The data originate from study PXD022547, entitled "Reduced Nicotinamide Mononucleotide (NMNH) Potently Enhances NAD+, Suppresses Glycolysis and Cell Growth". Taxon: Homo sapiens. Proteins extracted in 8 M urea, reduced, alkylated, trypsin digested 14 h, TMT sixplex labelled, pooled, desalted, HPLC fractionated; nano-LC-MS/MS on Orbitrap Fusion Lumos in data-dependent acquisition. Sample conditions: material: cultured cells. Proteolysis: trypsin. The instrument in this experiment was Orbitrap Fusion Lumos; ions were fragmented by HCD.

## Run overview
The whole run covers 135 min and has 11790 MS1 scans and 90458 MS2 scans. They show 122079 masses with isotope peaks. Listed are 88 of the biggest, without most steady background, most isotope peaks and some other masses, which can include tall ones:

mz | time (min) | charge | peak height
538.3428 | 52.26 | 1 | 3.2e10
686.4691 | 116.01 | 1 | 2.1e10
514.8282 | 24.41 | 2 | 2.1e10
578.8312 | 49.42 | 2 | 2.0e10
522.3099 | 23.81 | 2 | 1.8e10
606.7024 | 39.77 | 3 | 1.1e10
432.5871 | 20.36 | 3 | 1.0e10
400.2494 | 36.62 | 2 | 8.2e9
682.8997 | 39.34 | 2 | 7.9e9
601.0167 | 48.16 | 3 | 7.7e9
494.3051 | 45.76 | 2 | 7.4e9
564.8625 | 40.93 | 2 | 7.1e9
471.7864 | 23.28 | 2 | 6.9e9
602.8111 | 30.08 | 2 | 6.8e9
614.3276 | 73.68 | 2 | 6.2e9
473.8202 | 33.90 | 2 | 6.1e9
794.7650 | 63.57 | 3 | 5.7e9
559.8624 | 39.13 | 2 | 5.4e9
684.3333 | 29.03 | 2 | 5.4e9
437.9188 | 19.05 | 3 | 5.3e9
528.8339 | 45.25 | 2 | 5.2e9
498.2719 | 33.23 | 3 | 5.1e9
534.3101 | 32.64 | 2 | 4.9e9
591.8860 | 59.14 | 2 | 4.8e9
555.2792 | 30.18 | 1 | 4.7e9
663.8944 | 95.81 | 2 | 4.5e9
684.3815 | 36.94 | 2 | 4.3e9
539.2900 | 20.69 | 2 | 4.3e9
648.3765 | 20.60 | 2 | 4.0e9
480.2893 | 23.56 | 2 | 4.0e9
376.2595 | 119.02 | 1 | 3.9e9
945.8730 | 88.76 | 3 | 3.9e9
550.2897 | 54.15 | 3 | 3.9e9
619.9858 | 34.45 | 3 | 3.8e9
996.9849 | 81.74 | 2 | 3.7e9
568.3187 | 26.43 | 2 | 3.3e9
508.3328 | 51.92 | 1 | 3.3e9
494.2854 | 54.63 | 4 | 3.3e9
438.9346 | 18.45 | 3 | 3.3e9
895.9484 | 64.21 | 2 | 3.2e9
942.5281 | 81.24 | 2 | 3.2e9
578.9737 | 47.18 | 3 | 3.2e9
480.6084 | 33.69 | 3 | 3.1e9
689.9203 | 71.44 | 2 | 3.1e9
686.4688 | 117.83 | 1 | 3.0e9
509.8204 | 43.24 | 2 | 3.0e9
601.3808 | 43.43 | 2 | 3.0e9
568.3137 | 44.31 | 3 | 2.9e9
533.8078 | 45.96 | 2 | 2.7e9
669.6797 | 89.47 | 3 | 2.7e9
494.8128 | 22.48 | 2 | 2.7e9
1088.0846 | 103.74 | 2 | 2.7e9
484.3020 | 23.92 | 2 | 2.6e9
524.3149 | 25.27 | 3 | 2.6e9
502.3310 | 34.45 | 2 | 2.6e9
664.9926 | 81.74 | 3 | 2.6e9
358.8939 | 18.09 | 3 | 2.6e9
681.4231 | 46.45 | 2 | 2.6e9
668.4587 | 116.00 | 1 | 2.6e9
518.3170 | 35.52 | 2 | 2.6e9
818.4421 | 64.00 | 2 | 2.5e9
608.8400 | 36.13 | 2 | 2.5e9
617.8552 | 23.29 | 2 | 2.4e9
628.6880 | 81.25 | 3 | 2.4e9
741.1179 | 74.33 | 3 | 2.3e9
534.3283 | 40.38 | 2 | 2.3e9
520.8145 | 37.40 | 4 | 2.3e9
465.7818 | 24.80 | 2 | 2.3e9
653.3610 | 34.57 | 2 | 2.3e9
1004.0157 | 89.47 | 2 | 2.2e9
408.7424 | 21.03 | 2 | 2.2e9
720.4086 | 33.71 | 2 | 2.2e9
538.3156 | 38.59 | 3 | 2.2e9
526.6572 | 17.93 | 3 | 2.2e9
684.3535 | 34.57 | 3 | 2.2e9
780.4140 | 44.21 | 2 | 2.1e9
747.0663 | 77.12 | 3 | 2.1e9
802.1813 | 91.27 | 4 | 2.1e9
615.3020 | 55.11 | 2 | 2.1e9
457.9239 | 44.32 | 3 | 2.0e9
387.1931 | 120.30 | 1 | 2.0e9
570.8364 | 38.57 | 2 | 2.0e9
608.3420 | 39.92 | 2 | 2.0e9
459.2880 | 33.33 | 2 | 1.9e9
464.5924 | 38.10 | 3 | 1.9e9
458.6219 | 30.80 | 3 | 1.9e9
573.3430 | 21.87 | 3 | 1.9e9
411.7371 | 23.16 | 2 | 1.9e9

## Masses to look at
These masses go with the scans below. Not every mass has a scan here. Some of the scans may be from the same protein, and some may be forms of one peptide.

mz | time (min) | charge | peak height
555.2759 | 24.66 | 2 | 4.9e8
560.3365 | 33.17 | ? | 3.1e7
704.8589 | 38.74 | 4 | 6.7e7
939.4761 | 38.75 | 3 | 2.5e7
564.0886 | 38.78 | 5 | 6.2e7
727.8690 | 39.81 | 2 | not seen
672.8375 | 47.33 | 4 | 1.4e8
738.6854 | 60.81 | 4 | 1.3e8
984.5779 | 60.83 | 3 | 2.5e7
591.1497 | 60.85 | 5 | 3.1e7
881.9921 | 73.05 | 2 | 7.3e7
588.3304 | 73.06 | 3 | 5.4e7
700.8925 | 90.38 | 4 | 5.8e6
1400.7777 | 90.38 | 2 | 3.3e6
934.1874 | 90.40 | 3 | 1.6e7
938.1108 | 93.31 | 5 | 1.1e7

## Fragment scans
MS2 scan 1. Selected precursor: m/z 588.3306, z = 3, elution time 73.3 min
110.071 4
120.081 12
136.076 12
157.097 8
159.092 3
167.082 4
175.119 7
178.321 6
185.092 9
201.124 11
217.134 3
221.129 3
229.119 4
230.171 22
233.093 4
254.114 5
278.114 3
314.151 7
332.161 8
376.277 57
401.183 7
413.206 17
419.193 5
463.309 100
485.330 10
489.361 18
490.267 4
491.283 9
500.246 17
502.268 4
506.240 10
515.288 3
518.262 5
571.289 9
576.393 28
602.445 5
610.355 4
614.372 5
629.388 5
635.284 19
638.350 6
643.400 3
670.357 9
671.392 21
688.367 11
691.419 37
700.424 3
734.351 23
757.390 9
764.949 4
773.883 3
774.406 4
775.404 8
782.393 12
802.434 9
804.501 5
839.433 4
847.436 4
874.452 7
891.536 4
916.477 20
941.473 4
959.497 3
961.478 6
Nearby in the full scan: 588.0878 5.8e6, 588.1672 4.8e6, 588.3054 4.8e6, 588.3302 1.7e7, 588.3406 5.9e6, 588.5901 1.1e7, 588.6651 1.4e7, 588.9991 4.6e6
Proposed sequence: SPFSVAVSPSLDLSK(tmt)
Certainty: 99%
Not ruled out: n/a
Source protein: Filamin-A (FLNA, P21333)
Fragment ions:
120.081 → immonium F
157.097 → a(2)
167.082 → b(2)-18
185.092 → b(2)
201.124 → internal SL
229.119 → internal LD
230.171 → whole tag
314.151 → b(3)-18
332.161 → b(3)
376.277 → y(1)
401.183 → b(4)-18
413.206 → internal PSLD
419.193 → b(4)
463.309 → y(2)
490.267 → a(5)
502.268 → internal PFSVA
518.262 → b(5)
571.289 → b(6)-18
576.393 → y(3)
670.357 → b(7)-18
688.367 → b(7)
691.419 → y(4)
757.390 → b(8)-18
775.404 → b(8)
804.501 → y(5)
891.536 → y(6)
941.473 → b(10)-18

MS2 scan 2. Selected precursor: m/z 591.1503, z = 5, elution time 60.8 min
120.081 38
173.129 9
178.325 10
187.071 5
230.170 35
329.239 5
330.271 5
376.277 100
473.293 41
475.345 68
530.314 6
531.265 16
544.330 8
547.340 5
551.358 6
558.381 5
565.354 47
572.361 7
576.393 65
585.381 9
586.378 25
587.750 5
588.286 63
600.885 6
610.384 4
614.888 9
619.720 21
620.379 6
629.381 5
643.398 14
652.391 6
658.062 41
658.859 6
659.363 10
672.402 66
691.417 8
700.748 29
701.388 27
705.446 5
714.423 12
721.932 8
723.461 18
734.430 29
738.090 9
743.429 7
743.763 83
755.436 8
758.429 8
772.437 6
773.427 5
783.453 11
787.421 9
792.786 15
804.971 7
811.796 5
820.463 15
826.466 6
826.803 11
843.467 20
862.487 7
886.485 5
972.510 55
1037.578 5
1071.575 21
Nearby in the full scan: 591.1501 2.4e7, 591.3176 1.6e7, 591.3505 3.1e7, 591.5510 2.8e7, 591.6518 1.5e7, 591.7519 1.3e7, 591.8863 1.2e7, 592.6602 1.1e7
Proposed sequence: (tmt)-VSGLGEK(tmt)VDVGK(tmt)DQEFTVK(tmt)
Certainty: 99%
Not ruled out: n/a
Source protein: Filamin-A (FLNA, P21333)
Fragment ions:
120.081 → immonium F
187.071 → internal GE
230.170 → whole tag
329.239 → b(1)
376.277 → y(1)
473.293 → b(3)
475.345 → y(2)
530.314 → internal GK(tmt)D
544.330 → internal GEK(tmt)
558.381 → y(3)-18
565.354 → b(7)^2
572.361 → internal K(tmt)VD
576.393 → y(3)
586.378 → b(4)
587.750 → precursor-17^5
614.888 → b(8)^2
619.720 → b(12)^3
629.381 → internal DVGK(tmt)
643.398 → b(5)
658.062 → b(13)^3
672.402 → b(9)^2
700.748 → b(14)^3
705.446 → y(4)-18
721.932 → b(10)^2
723.461 → y(4)
743.763 → b(15)^3
755.436 → y(9)^2
772.437 → b(6)
792.786 → b(16)^3
804.971 → y(10)^2
826.466 → b(17)^3
826.803 → b(17)^3 M+1
862.487 → y(11)^2

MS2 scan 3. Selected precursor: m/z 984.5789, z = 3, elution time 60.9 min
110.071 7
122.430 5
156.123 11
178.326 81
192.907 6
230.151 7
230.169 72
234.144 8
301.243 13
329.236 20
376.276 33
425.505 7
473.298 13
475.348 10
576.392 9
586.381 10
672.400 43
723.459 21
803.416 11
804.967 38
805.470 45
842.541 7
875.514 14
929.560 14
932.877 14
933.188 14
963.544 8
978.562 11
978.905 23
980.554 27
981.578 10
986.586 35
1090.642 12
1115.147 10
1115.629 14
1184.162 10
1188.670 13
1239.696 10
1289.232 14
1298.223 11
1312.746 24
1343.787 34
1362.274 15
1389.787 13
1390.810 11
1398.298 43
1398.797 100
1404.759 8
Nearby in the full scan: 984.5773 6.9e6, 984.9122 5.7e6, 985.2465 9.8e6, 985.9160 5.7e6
The same neutral mass as scan 2, in a different charge state and at about the same time. Shared peaks include scan 2's b(3), b(4), b(9)^2, y(1), y(2), y(3), y(4) and y(10)^2.
Proposed sequence: (tmt)-VSGLGEK(tmt)VDVGK(tmt)DQEFTVK(tmt)
Certainty: 99%
Not ruled out: n/a
Source protein: Filamin-A (FLNA, P21333)
Fragment ions:
230.169 → whole tag
301.243 → a(1)
329.236 → b(1)
376.276 → y(1)
473.298 → b(3)
475.348 → y(2)
576.392 → y(3)
586.381 → b(4)
672.400 → b(9)^2
723.459 → y(4)
804.967 → y(10)^2
805.470 → y(10)^2 M+1
963.544 → y(6)-17
978.562 → precursor-18^3
978.905 → precursor-17^3
980.554 → y(6)
986.586 → b(13)^2
1090.642 → y(13)^2
1115.147 → b(15)^2
1188.670 → b(16)^2
1343.787 → b(9)

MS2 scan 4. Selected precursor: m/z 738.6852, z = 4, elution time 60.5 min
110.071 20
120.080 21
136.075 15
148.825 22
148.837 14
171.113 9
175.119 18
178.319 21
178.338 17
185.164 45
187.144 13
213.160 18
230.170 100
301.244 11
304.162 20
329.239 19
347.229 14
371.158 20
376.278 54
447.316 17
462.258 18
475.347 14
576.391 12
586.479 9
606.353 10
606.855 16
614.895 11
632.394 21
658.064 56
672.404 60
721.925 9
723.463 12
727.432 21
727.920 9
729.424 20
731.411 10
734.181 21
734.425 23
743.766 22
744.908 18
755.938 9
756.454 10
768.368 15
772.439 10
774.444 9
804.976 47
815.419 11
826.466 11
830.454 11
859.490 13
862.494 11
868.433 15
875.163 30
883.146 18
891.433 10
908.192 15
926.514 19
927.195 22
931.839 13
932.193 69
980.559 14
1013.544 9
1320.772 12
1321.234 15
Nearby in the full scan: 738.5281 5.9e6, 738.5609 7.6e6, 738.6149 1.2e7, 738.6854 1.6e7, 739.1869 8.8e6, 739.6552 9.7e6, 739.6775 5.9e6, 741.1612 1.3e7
Same neutral mass as scan 3, in a different charge state and at about the same time. Recurring here: that scan's b(1), b(9)^2, y(1), y(2), y(3), y(4), y(6) and y(10)^2.
Proposed sequence: (tmt)-VSGLGEK(tmt)VDVGK(tmt)DQEFTVK(tmt)
Certainty: 99%
Not ruled out: n/a
Source protein: Filamin-A (FLNA, P21333)
Fragment ions:
120.080 → immonium F
230.170 → whole tag
301.244 → a(1)
329.239 → b(1)
376.278 → y(1)
475.347 → y(2)
576.391 → y(3)
614.895 → b(8)^2
658.064 → b(13)^3
672.404 → b(9)^2
721.925 → b(10)^2
723.463 → y(4)
727.432 → y(13)^3
734.181 → precursor-18^4
734.425 → precursor-17^4
743.766 → b(15)^3
772.439 → b(6)
804.976 → y(10)^2
826.466 → b(17)^3
859.490 → b(18)^3
862.494 → y(11)^2
875.163 → y(18)^3
980.559 → y(6)

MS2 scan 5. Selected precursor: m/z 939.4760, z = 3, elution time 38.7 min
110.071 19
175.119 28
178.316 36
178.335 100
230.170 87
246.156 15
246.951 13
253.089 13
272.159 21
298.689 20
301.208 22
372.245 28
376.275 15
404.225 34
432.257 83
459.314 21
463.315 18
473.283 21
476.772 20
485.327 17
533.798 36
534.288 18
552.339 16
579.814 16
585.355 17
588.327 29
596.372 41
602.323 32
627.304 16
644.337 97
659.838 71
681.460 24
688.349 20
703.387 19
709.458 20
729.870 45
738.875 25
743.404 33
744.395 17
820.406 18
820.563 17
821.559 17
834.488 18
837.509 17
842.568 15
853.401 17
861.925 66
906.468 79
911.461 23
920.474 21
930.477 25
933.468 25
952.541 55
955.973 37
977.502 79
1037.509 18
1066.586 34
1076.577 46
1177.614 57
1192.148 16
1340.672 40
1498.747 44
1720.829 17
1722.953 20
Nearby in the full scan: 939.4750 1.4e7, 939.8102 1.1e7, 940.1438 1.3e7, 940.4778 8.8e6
Proposed sequence: K(tmt)THIQDNHDGTYTVAYVPDVTGR
Certainty: 90%
Not ruled out: (tmt)-KTHIQDNHDGTYTVAYVPDVTGR, probability 5%
Source protein: Filamin-A (FLNA, P21333)
Fragment ions for the leading candidate:
110.071 → immonium H
175.119 → y(1)
230.170 → whole tag
272.159 → internal TVA
298.689 → b(3)^2
432.257 → y(4)
459.314 → b(2)
476.772 → b(6)^2
533.798 → b(7)^2
596.372 → b(3)
602.323 → b(8)^2
627.304 → y(6)-17
644.337 → y(6)
659.838 → b(9)^2
681.460 → a(4)
688.349 → b(10)^2
709.458 → b(4)
729.870 → b(11)-18^2
738.875 → b(11)^2
743.404 → y(7)
820.406 → b(12)^2
837.509 → b(5)
861.925 → b(13)-18^2
906.468 → y(8)
911.461 → b(14)-18^2
920.474 → b(14)^2
933.468 → precursor-18^3
952.541 → b(6)
955.973 → b(15)^2
977.502 → y(9)
1037.509 → b(16)^2
1066.586 → b(7)
1076.577 → y(10)
1177.614 → y(11)
1340.672 → y(12)
1498.747 → y(14)

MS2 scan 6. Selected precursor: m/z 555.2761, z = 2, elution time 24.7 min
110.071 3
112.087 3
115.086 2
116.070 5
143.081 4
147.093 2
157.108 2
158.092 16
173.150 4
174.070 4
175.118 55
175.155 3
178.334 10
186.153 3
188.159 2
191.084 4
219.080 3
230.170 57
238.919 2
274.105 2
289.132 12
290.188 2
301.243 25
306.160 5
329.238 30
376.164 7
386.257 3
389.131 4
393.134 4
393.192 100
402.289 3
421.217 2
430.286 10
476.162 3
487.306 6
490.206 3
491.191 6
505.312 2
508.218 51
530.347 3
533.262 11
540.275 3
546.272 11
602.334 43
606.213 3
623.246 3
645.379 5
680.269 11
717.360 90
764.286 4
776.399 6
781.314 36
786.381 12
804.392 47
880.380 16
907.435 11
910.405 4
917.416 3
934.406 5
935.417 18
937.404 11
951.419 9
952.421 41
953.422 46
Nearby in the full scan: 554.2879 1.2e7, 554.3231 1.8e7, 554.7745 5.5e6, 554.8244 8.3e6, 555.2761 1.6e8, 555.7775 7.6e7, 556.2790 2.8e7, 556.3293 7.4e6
Proposed sequence: (tmt)-VTGDDSMR
Certainty: 99%
Not ruled out: n/a
Source protein: Filamin-A (FLNA, P21333)
Fragment ions:
112.087 → immonium R-17
157.108 → y(1)-18
158.092 → y(1)-17
175.118 → y(1)
191.084 → internal SM-28
219.080 → internal SM
230.170 → whole tag
274.105 → internal TGD
289.132 → y(2)-17
301.243 → a(1)
306.160 → y(2)
329.238 → b(1)
376.164 → y(3)-17
389.131 → internal TGDD
393.192 → y(3)
402.289 → a(2)
430.286 → b(2)
487.306 → b(3)
490.206 → y(4)-18
491.191 → y(4)-17
508.218 → y(4)
546.272 → precursor-18^2
602.334 → b(4)
606.213 → y(5)-17
623.246 → y(5)
680.269 → y(6)
717.360 → b(5)
764.286 → y(7)-17
776.399 → a(6)
781.314 → y(7)
786.381 → b(6)-18
804.392 → b(6)
917.416 → b(7)-18

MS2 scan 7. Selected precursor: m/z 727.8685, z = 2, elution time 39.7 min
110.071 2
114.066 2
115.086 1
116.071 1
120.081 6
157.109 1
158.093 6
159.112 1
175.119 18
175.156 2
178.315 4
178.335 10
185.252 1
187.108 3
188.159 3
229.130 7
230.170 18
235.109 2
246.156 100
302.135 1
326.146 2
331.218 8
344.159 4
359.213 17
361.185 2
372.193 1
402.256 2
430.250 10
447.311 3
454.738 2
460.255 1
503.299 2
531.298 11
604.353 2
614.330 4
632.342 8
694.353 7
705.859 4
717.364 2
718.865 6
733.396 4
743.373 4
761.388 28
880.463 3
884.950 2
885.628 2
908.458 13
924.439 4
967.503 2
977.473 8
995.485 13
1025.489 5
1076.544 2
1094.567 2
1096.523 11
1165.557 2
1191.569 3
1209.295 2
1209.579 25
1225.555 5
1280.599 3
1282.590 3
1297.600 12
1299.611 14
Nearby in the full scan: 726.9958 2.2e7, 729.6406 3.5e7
Proposed sequence: (tmt)-EATTEFSVDAR
Certainty: 99%
Not ruled out: n/a
Source protein: Filamin-A (FLNA, P21333)
Fragment ions:
120.081 → immonium F
157.109 → y(1)-18
158.093 → y(1)-17
159.112 → internal SV-28
175.119 → y(1)
187.108 → internal SV
229.130 → y(2)-17
230.170 → whole tag
235.109 → internal FS
246.156 → y(2)
302.135 → internal SVD
331.218 → a(1)
344.159 → y(3)-17
359.213 → b(1)
361.185 → y(3)
402.256 → a(2)
430.250 → b(2)
460.255 → y(4)
503.299 → a(3)
531.298 → b(3)
604.353 → a(4)
614.330 → b(4)-18
632.342 → b(4)
694.353 → y(6)
718.865 → precursor-18^2
733.396 → a(5)
743.373 → b(5)-18
761.388 → b(5)
880.463 → a(6)
908.458 → b(6)
924.439 → y(8)
977.473 → b(7)-18
995.485 → b(7)
1025.489 → y(9)
1076.544 → b(8)-18
1094.567 → b(8)
1096.523 → y(10)
1191.569 → b(9)-18
1209.579 → b(9)

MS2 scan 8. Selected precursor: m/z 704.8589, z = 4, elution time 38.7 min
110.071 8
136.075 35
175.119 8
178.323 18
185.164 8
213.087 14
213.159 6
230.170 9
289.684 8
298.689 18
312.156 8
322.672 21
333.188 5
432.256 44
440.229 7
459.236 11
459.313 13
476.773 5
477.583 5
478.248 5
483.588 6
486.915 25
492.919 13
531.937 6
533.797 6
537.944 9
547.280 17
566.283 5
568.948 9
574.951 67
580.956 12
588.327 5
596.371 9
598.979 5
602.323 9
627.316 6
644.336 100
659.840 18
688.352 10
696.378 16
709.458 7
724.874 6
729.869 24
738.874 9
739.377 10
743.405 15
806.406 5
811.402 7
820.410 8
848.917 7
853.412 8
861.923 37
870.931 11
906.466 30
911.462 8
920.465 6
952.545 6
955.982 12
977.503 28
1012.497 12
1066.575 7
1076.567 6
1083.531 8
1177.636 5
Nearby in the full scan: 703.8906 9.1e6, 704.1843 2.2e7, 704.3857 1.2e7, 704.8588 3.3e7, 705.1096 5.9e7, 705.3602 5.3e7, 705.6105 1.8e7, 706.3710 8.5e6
The same neutral mass as scan 5, in a different charge state and at about the same time. Shared peaks include scan 5's y(1), y(4), y(6), y(7), y(8), y(9), y(10) and y(11).
Proposed sequence: K(tmt)THIQDNHDGTYTVAYVPDVTGR
Certainty: 75%
Not ruled out: (tmt)-KTHIQDNHDGTYTVAYVPDVTGR, probability 20%
Source protein: Filamin-A (FLNA, P21333)
Fragment ions for the leading candidate:
110.071 → immonium H
136.075 → immonium Y
175.119 → y(1)
213.087 → internal PD
230.170 → whole tag
289.684 → b(3)-18^2
298.689 → b(3)^2
312.156 → internal VPD
322.672 → y(6)^2
333.188 → y(3)
432.256 → y(4)
440.229 → b(9)^3
459.236 → b(10)^3
459.313 → b(2)
476.773 → b(6)^2
492.919 → b(11)^3
533.797 → b(7)^2
547.280 → y(5)
580.956 → b(13)^3
596.371 → b(3)
602.323 → b(8)^2
627.316 → y(6)-17
644.336 → y(6)
659.840 → b(9)^2
688.352 → b(10)^2
709.458 → b(4)
729.869 → b(11)-18^2
738.874 → b(11)^2
739.377 → b(11)^2 M+1
743.405 → y(7)
811.402 → b(12)-18^2
820.410 → b(12)^2
861.923 → b(13)-18^2
870.931 → b(13)^2
906.466 → y(8)
911.462 → b(14)-18^2
920.465 → b(14)^2
952.545 → b(6)
955.982 → b(15)^2
977.503 → y(9)
1066.575 → b(7)
1076.567 → y(10)
1177.636 → y(11)

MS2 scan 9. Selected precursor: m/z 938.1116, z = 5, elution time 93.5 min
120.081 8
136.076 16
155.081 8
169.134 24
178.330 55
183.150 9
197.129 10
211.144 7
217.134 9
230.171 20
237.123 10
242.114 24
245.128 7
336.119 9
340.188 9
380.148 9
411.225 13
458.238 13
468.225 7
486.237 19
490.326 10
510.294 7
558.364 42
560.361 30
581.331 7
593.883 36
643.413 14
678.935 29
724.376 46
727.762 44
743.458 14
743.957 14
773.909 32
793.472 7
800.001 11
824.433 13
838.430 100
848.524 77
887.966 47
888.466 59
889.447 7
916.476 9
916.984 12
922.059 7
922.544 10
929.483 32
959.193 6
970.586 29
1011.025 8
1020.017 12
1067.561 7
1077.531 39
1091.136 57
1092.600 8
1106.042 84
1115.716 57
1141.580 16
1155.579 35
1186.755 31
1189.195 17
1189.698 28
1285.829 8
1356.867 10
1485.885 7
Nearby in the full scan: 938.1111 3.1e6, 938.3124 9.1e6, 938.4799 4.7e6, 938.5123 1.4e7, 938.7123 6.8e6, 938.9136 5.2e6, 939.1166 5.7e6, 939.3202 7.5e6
Proposed sequence: (tmt)-FLPREEGPYEVEVTYDGVPVPGSPFPLEAVAPTK(tmt)PSK(tmt)
Certainty: 99%
Not ruled out: n/a
Source protein: Filamin-A (FLNA, P21333)
Fragment ions:
120.081 → immonium F
136.076 → immonium Y
155.081 → internal GP
169.134 → internal VP-28
183.150 → internal LP-28
197.129 → internal VP
211.144 → internal LP
217.134 → internal PF-28
230.171 → whole tag
242.114 → internal PGS
245.128 → internal PF
336.119 → internal YDG
340.188 → internal PLE
380.148 → internal TYD
411.225 → internal PLEA
486.237 → internal PGSPF
490.326 → b(2)
510.294 → internal PLEAV
558.364 → y(6)^2
560.361 → y(3)
581.331 → internal PLEAVA
593.883 → y(7)^2
643.413 → y(8)^2
678.935 → y(9)^2
724.376 → b(10)^2
727.762 → y(17)^3
743.458 → y(10)^2
743.957 → y(10)^2 M+1
773.909 → b(11)^2
800.001 → y(11)^2
838.430 → b(12)^2
848.524 → y(12)^2
887.966 → b(13)^2
888.466 → b(13)^2 M+1
922.059 → y(13)^2
929.483 → b(14)-18^2
970.586 → y(14)^2
1011.025 → b(15)-18^2
1020.017 → b(15)^2
1077.531 → b(16)^2
1091.136 → y(17)^2
1106.042 → b(17)^2
1115.716 → y(6)
1155.579 → b(18)^2
1186.755 → y(7)
1189.195 → y(19)^2
1189.698 → y(19)^2 M+1
1285.829 → y(8)
1356.867 → y(9)

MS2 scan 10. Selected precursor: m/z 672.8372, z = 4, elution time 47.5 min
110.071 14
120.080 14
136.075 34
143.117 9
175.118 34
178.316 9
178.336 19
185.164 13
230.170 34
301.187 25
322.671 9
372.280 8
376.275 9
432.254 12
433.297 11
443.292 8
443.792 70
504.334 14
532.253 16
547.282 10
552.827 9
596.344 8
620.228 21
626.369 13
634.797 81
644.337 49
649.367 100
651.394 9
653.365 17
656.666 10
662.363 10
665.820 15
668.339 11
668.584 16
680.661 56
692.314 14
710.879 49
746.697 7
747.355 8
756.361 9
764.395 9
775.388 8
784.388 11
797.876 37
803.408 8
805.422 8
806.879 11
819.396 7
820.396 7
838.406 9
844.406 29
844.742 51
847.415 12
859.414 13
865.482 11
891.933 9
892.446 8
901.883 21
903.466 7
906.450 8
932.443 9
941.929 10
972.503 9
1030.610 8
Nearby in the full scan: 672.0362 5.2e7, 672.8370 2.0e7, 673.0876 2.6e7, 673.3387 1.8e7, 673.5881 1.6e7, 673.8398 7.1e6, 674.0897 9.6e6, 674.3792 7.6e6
Against scan 5, this peptide measures about 128.09 Da lighter. The peaks in common include scan 5's y(1), y(4) and y(6). Shifted by that mass, divided by the ion's charge: that scan's b(12)^2 to 756.361 (b(11)^2 here), b(15)^2 to 891.933 (b(14)^2 here).
Proposed sequence: (tmt)-THIQDNHDGTYTVAYVPDVTGR
Certainty: 80%
Not ruled out: (tmt)-AK(tmt)IDMSSNNGC(cam)MRDPTLYR as its M+1 isotope, probability 5%; other, probability 15%
Source protein: Filamin-A (FLNA, P21333), if the peptide is right
Fragment ions for the leading candidate:
110.071 → immonium H
136.075 → immonium Y
175.118 → y(1)
230.170 → whole tag
322.671 → y(6)^2
432.254 → y(4)
547.282 → y(5)
644.337 → y(6)
665.820 → b(10)-18^2
668.584 → precursor-17^4
747.355 → b(11)-18^2
756.361 → b(11)^2
797.876 → b(12)-18^2
806.879 → b(12)^2
847.415 → b(13)-18^2
891.933 → b(14)^2

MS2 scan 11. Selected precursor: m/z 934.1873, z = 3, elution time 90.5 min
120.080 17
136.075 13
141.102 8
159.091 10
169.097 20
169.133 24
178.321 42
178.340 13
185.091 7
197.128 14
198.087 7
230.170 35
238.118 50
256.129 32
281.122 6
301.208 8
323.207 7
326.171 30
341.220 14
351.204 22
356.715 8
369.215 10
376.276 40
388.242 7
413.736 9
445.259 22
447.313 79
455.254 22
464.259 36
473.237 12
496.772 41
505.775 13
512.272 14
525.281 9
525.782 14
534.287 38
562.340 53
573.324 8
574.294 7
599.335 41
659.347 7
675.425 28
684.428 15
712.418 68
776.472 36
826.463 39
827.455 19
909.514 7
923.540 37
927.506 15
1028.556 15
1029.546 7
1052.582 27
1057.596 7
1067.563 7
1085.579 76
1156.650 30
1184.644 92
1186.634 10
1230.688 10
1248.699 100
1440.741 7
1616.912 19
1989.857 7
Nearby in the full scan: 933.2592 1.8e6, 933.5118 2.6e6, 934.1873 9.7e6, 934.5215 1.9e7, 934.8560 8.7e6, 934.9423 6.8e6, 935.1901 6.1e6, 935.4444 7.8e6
Proposed sequence: (tmt)-ASGPGLNTTGVPASLPVEFTIDAK(tmt)
Certainty: 99%
Not ruled out: n/a
Source protein: Filamin-A (FLNA, P21333)
Fragment ions:
120.080 → immonium F
141.102 → internal PA-28
169.097 → internal PA
169.133 → internal VP-28
197.128 → internal VP
230.170 → whole tag
238.118 → internal PAS-18
256.129 → internal PAS
301.208 → b(1)
326.171 → internal PVE
369.215 → internal PASL
376.276 → y(1)
388.242 → b(2)
445.259 → b(3)
447.313 → y(2)
473.237 → internal PVEF
562.340 → y(3)
599.335 → b(5)
675.425 → y(4)
684.428 → a(6)
712.418 → b(6)
776.472 → y(5)
826.463 → b(7)
923.540 → y(6)
927.506 → b(8)
1028.556 → b(9)
1052.582 → y(7)
1067.563 → b(10)-18
1085.579 → b(10)
1156.650 → a(11)
1184.644 → b(11)
1230.688 → y(9)-18
1248.699 → y(9)
1616.912 → y(13)

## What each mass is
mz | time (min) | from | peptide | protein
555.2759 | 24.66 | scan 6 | (tmt)-VTGDDSMR | FLNA
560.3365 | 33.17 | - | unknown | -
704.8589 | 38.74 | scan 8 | K(tmt)THIQDNHDGTYTVAYVPDVTGR (site uncertain) | FLNA
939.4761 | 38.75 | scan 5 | K(tmt)THIQDNHDGTYTVAYVPDVTGR (site uncertain) | FLNA
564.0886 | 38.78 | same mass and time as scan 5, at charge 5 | K(tmt)THIQDNHDGTYTVAYVPDVTGR (site uncertain) | FLNA
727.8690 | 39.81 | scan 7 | (tmt)-EATTEFSVDAR | FLNA
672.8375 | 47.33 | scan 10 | (tmt)-THIQDNHDGTYTVAYVPDVTGR (uncertain) | FLNA, if the peptide is right
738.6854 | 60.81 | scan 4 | (tmt)-VSGLGEK(tmt)VDVGK(tmt)DQEFTVK(tmt) | FLNA
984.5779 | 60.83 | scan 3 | (tmt)-VSGLGEK(tmt)VDVGK(tmt)DQEFTVK(tmt) | FLNA
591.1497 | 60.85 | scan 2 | (tmt)-VSGLGEK(tmt)VDVGK(tmt)DQEFTVK(tmt) | FLNA
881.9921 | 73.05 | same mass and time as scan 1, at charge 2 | SPFSVAVSPSLDLSK(tmt) | FLNA
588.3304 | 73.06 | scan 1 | SPFSVAVSPSLDLSK(tmt) | FLNA
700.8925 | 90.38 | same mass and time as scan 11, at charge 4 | (tmt)-ASGPGLNTTGVPASLPVEFTIDAK(tmt) | FLNA
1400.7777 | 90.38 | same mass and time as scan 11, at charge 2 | (tmt)-ASGPGLNTTGVPASLPVEFTIDAK(tmt) | FLNA
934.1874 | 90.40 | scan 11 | (tmt)-ASGPGLNTTGVPASLPVEFTIDAK(tmt) | FLNA
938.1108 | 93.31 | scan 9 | (tmt)-FLPREEGPYEVEVTYDGVPVPGSPFPLEAVAPTK(tmt)PSK(tmt) | FLNA

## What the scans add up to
- Scans 1, 2, 3, 4, 5, 6, 7, 8, 9 and 11: 7 peptides of Filamin-A (FLNA, P21333). These scans cover residues 959-973, 976-994, 1033-1069, 1273-1283, 1550-1573, 1593-1615 and 1952-1959 of its 2647 residues. Scan 10 may belong here too.